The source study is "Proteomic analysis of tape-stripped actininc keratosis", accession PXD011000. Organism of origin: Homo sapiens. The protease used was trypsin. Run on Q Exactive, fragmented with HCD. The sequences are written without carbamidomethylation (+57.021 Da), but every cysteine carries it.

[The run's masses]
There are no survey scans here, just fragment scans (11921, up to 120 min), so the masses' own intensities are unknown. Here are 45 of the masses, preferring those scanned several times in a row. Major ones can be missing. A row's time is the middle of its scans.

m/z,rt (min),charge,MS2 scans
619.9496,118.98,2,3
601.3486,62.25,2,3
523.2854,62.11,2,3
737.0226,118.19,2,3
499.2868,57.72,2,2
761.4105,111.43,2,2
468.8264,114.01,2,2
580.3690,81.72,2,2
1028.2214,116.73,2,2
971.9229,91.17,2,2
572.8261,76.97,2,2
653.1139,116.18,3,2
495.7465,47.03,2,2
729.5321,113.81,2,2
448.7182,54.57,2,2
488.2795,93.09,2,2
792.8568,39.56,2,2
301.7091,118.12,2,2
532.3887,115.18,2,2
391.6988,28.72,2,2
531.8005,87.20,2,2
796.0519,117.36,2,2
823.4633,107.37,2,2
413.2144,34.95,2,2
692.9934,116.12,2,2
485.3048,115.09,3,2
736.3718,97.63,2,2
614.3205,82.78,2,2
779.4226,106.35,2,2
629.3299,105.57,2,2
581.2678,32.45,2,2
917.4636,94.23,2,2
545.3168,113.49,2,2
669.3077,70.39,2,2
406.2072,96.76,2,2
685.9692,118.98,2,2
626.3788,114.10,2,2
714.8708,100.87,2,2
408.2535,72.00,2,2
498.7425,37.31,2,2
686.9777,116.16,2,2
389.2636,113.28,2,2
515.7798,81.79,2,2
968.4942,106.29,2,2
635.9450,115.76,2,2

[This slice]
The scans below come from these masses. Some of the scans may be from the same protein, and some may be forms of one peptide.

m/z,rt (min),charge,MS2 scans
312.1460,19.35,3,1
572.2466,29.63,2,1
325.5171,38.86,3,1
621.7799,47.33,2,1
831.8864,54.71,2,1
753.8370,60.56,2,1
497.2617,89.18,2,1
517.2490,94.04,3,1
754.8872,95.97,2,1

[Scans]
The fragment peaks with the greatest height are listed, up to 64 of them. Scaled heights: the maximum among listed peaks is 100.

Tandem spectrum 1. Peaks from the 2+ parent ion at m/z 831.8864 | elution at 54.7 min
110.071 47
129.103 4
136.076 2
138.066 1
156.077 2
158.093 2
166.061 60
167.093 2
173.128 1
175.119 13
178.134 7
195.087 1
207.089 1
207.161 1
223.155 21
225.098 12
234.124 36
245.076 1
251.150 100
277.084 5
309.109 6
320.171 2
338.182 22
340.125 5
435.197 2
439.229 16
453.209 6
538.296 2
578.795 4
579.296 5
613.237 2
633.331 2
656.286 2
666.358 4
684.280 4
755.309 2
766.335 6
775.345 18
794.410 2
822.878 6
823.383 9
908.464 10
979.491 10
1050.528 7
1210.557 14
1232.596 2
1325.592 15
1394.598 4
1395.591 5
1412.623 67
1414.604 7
Ion assignments:
ion	m/z
b2	251.150
y12	1412.623
immonium H	110.071
b3	338.182
a2	223.155
y13(2+)	775.345
y3	439.229
b12	1325.592
y10	1210.557
y1	175.119
internal HS	225.098
y8	979.491
y7	908.464
precursor-NH3(2+)	823.383
y9	1050.528
b4	453.209
y13-H2O(2+)	766.335
precursor-H2O(2+)	822.878
y12-NH3	1395.591
internal HSD	340.125
y5	666.358
y12-H2O	1394.598
b6	684.280
y6	794.410
b3-H2O	320.171
a6	656.286
b5	613.237
immonium Y	136.076
b7	755.309
b4-H2O	435.197
y4	538.296
y1-NH3	158.093
internal HS-H2O	207.089
Candidate sequences: {"IHSDCAANQQVTYR": "99%"}
Protein: Desmoglein-1 (DSG1, Q02413)

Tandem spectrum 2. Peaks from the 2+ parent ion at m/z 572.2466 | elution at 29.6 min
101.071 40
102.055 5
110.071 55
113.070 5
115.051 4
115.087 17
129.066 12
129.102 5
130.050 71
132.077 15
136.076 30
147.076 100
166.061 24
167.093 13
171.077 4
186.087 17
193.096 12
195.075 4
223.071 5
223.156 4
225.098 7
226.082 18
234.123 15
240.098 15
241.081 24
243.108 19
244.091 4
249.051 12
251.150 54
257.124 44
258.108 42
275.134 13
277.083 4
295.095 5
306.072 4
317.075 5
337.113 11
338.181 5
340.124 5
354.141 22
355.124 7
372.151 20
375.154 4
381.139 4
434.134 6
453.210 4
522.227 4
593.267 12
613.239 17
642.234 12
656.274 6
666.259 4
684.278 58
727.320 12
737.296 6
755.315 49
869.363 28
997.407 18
Against scan 1, this peptide measures about 519.28 Da lighter. Shared peaks include scan 1's b2, b3, b4, b5, b6 and b7. Shifted by that mass: scan 1's y5 to 147.076 (y1 here), y6 to 275.134 (y2 here).
Ion assignments:
ion	m/z
y1	147.076
y1-NH3	130.050
b6	684.278
immonium H	110.071
b2	251.150
b7	755.315
y2-H2O	257.124
y2-NH3	258.108
immonium Q	101.071
b8	869.363
y3-NH3	372.151
internal NQ	243.108
b9	997.407
internal AN	186.087
b5	613.239
y2	275.134
a7	727.320
y1-H2O	129.066
internal HS	225.098
b7-H2O	737.296
internal SDCA	434.134
b3	338.181
internal HSD	340.124
a2	223.156
b4	453.210
Candidate sequences: {"IHSDCAANQQ": "99%"}
Protein: Desmoglein-1 (DSG1, Q02413)

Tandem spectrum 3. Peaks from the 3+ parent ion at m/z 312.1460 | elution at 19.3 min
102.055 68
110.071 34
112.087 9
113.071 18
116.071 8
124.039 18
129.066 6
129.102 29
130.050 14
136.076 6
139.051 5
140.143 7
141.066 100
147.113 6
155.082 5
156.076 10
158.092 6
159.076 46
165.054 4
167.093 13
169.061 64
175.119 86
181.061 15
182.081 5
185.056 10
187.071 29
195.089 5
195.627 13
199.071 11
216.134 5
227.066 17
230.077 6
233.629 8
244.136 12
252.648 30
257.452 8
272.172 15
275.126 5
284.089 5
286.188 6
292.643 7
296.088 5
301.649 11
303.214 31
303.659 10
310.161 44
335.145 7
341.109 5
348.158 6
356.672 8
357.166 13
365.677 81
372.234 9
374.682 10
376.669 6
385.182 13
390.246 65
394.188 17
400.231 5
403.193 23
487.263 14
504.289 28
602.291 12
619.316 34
Ion assignments:
ion	m/z
y1	175.119
y6-H2O(2+)	365.677
a1	102.055
y3	390.246
b2-H2O	169.061
a2	159.076
y5(2+)	310.161
y5	619.316
y2	303.214
y4(2+)	252.648
b2	187.071
y4	504.289
y7(2+)	403.193
y7-H2O(2+)	394.188
y4-NH3	487.263
y3(2+)	195.627
y5-NH3	602.291
y4-NH3(2+)	244.136
y5-NH3(2+)	301.649
y6(2+)	374.682
y3-H2O	372.234
immonium R-NH3	112.087
internal DN	230.077
y1-NH3	158.092
y2-NH3	286.188
internal SK	216.134
Candidate sequences: {"EGEDNSKR": "99%"}
Protein: Desmoglein-1 (DSG1, Q02413) (or a close relative)

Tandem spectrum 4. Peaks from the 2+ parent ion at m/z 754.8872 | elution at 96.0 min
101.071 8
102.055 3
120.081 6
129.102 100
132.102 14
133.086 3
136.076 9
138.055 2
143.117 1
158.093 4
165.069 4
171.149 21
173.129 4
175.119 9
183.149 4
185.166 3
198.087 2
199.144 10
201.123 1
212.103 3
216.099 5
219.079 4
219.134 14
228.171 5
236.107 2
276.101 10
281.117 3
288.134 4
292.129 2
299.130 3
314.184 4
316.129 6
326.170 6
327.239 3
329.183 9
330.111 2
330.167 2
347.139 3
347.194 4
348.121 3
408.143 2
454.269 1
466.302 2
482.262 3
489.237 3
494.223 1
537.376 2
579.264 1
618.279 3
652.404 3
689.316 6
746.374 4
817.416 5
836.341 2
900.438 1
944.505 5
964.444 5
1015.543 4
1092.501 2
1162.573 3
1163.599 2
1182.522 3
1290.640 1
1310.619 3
Ion assignments:
ion	m/z
a2	171.149
y1	132.102
y2	219.134
b2	199.144
immonium Y	136.076
y3-H2O	329.183
immonium Q	101.071
internal PLD	326.170
internal PLDYEA	689.316
b8	944.505
y3	347.194
b9	1015.543
precursor-NH3(2+)	746.374
b10	1162.573
y10	1182.522
y11	1310.619
b3	327.239
immonium E	102.055
internal PLDYE	618.279
b6	652.404
internal EAM(ox)	348.121
internal AM(ox)Q	347.139
internal PLDY	489.237
internal EAM(ox)-H2O	330.111
y3-NH3	330.167
b5	537.376
b11	1290.640
y4	494.223
y2-H2O	201.123
internal KPLD	454.269
Candidate sequences: {"VVKPLDYEAM(ox)QSL": "99%"}
Protein: Desmoglein-1 (DSG1, Q02413)

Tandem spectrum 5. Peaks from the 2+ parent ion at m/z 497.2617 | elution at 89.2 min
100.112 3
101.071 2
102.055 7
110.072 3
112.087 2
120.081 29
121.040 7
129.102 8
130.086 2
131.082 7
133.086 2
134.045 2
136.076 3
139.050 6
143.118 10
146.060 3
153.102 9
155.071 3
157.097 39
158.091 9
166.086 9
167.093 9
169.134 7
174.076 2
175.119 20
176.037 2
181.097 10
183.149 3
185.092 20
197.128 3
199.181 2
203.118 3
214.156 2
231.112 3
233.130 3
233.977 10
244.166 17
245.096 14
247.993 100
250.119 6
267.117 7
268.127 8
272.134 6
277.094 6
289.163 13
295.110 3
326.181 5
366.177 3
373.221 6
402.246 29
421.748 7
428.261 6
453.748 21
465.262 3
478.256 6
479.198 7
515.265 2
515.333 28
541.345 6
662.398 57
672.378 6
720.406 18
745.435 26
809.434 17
Ion assignments:
ion	m/z
y5	662.398
a2	157.097
immonium F	120.081
y3	402.246
y4	515.333
y6-CH4SO	745.435
y7(2+)	453.748
b2	185.092
y1	175.119
y6	809.434
internal PM(ox)	245.096
y2	289.163
y1-NH3	158.091
b3-CH4SO	268.127
y7-CH4SO(2+)	421.748
internal M(ox)F-CO	267.117
b4	479.198
y2-NH3	272.134
internal M(ox)F	295.110
precursor-CH4SO(2+)	465.262
immonium R-NH3	112.087
Candidate sequences: {"SPM(ox)FIINR": "99%"}
Protein: Desmoglein-1 (DSG1, Q02413)

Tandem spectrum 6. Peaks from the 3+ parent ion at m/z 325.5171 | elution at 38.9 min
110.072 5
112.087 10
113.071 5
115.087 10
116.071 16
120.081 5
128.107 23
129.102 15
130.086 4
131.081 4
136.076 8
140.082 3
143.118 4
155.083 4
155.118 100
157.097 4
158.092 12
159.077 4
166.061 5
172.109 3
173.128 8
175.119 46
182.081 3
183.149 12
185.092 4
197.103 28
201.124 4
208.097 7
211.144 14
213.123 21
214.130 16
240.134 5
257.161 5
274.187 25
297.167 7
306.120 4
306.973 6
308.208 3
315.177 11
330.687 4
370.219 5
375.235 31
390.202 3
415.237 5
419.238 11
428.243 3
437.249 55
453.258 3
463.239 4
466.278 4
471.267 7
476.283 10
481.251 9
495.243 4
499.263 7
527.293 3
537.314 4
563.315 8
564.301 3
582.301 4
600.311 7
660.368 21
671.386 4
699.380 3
Ion assignments:
ion	m/z
y8(2+)	437.249
y1	175.119
y3	375.235
y2	274.187
y6	660.368
b3(2+)	158.092
b3	315.177
immonium R-NH3	112.087
y4	476.283
b5-H2O	481.251
y5	563.315
b3-H2O	297.167
a5	471.267
b5	499.263
b6	600.311
y2-NH3	257.161
b6-H2O	582.301
a2	131.081
y6(2+)	330.687
b2	159.077
y8-H2O(2+)	428.243
Candidate sequences: {"TGRPSTTVR": "99%"}
Protein: Desmoglein-1 (DSG1, Q02413)

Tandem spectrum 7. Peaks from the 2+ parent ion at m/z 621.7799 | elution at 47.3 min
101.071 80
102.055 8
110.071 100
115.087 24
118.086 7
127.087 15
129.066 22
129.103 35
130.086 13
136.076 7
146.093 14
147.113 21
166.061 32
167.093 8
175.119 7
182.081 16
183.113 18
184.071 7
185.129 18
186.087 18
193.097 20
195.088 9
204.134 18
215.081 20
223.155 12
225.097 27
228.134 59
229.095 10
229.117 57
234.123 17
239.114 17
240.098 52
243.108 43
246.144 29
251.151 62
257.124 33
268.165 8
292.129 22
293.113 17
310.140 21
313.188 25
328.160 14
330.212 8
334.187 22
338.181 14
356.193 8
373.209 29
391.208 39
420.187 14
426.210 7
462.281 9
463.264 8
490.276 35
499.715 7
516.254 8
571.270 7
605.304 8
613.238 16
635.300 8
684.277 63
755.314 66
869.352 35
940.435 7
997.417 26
Against scan 2, this peptide measures about 99.07 Da heavier. The peaks in common include that scan's b2, b3, b5, b6, b7, b8 and b9. Moved by the same mass: that scan's y1 to 246.144 (y2 here).
Ion assignments:
ion	m/z
immonium H	110.071
immonium Q	101.071
b7	755.314
b6	684.277
b2	251.151
y2-H2O	228.134
y2-NH3	229.117
b8	869.352
internal AAN	257.124
y2	246.144
b9	997.417
b5	613.238
b3	338.181
a2	223.155
y3-H2O	356.193
y1	118.086
Candidate sequences: {"IHSDCAANQQV": "99%"}
Protein: Desmoglein-1 (DSG1, Q02413)

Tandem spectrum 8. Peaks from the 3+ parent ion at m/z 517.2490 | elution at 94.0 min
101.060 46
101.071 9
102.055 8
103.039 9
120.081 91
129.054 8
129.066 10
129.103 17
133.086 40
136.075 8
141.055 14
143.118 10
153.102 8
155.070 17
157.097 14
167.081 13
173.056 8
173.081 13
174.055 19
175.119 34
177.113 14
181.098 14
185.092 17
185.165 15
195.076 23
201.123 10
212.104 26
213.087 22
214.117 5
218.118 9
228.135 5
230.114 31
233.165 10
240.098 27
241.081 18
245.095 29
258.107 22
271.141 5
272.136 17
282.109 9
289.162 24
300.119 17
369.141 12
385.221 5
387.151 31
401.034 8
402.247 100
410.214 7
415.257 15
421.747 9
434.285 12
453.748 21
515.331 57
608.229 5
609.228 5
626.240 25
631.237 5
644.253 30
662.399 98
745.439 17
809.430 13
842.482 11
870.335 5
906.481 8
Relative to scan 5, the neutral mass is about 556.22 Da heavier. The peaks in common include that scan's y1, y2, y3, y4, y5, y6 and y7(2+).
Ion assignments:
ion	m/z
y3	402.247
y5	662.399
immonium F	120.081
y4	515.331
y1	175.119
internal PSDS	387.151
a2	230.114
b6	644.253
internal PM(ox)	245.095
b2-H2O	240.098
b6-H2O	626.240
y2	289.162
b2	258.107
y7(2+)	453.748
b2-NH3	241.081
internal PS	185.092
y6-CH4SO	745.439
y2-NH3	272.136
internal PSD	300.119
internal PS-CO	157.097
y6	809.430
internal PS-H2O	167.081
internal PSD-H2O	282.109
a1	101.071
y7-CH4SO(2+)	421.747
immonium E	102.055
y7	906.481
internal PSDSPM(ox)	631.237
b8-H2O	870.335
y3-NH3	385.221
internal IN	228.135
Candidate sequences: {"QEPSDSPM(ox)FIINR": "99%"}
Protein: Desmoglein-1 (DSG1, Q02413)

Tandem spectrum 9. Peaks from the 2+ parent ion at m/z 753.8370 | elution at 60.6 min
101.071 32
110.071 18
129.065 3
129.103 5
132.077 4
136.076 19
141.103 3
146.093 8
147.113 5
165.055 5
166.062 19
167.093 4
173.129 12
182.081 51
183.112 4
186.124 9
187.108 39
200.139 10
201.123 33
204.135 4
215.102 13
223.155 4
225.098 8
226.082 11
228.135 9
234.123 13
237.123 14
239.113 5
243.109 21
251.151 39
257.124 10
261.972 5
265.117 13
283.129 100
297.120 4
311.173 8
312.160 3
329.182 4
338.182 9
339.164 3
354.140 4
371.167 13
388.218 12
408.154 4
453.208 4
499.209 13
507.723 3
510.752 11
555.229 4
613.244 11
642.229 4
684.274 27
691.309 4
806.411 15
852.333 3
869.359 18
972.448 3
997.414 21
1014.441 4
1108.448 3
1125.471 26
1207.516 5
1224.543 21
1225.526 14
Compared with scan 1, this peptide measures about 156.10 Da lighter. Shared peaks include scan 1's b2, b3, b4, b5 and b6. Moved by the same mass: that scan's y3 to 283.129 (y2 here).
Ion assignments:
ion	m/z
y2	283.129
y1	182.081
b2	251.151
internal VT	201.123
immonium Q	101.071
b6	684.274
b10	1125.471
internal NQ	243.109
b9	997.414
b11	1224.543
immonium Y	136.076
immonium H	110.071
b8	869.359
b9(2+)	499.209
internal NQQ	371.167
y2-H2O	265.117
internal VT-CO	173.129
b5	613.244
internal QQ	257.124
internal QV-CO	200.139
internal QV	228.135
b3	338.182
internal HS	225.098
internal QVT-H2O	311.173
b11-NH3	1207.516
internal QVT	329.182
internal VT-H2O	183.112
a2	223.155
b4	453.208
b10-NH3	1108.448
b8-NH3	852.333
Candidate sequences: {"IHSDCAANQQVTY": "99%"}
Protein: Desmoglein-1 (DSG1, Q02413)

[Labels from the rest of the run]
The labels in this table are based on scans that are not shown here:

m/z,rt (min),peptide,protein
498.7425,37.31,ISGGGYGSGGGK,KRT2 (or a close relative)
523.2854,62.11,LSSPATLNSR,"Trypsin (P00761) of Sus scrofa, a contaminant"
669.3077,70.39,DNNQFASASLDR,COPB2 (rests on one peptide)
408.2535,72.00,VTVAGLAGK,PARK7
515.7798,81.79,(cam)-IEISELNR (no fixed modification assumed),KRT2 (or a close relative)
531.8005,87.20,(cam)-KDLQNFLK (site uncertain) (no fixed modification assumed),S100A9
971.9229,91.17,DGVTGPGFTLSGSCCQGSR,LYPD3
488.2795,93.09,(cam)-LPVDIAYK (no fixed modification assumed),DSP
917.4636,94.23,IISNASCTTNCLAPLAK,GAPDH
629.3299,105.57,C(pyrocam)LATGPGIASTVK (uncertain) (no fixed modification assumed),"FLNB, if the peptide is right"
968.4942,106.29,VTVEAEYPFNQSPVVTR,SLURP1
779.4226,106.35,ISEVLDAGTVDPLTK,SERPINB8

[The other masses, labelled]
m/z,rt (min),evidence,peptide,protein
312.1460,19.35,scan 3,EGEDNSKR,DSG1 (or a close relative)
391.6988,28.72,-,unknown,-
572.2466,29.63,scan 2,IHSDCAANQQ,DSG1
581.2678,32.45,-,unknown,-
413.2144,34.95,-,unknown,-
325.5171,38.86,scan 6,TGRPSTTVR,DSG1
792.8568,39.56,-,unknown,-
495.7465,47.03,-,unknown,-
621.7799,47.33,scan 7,IHSDCAANQQV,DSG1
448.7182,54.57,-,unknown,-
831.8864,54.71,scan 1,IHSDCAANQQVTYR,DSG1
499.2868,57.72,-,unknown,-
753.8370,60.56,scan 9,IHSDCAANQQVTY,DSG1
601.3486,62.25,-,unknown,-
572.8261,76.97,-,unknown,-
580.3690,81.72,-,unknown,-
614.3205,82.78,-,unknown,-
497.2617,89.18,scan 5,SPM(ox)FIINR,DSG1
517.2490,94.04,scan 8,QEPSDSPM(ox)FIINR,DSG1
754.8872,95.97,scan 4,VVKPLDYEAM(ox)QSL,DSG1
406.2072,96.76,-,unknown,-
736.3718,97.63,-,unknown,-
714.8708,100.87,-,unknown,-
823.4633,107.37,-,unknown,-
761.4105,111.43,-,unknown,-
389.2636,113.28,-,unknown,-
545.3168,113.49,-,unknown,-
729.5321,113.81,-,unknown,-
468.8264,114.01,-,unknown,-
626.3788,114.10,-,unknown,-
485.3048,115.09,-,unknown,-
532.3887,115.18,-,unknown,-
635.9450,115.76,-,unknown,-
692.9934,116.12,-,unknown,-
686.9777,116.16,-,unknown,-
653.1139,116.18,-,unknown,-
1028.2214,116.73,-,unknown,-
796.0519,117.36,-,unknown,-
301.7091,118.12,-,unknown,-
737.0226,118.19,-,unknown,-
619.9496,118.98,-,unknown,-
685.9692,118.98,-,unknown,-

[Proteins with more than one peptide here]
- Scans 1, 2, 3, 4, 5, 6, 7, 8 and 9: 9 peptides of Desmoglein-1 (DSG1, Q02413). These scans cover residues 60-67, 73-86, 201-213, 333-345 and 414-422 of its 1049 residues. 1 of the peptides could also come from a close relative.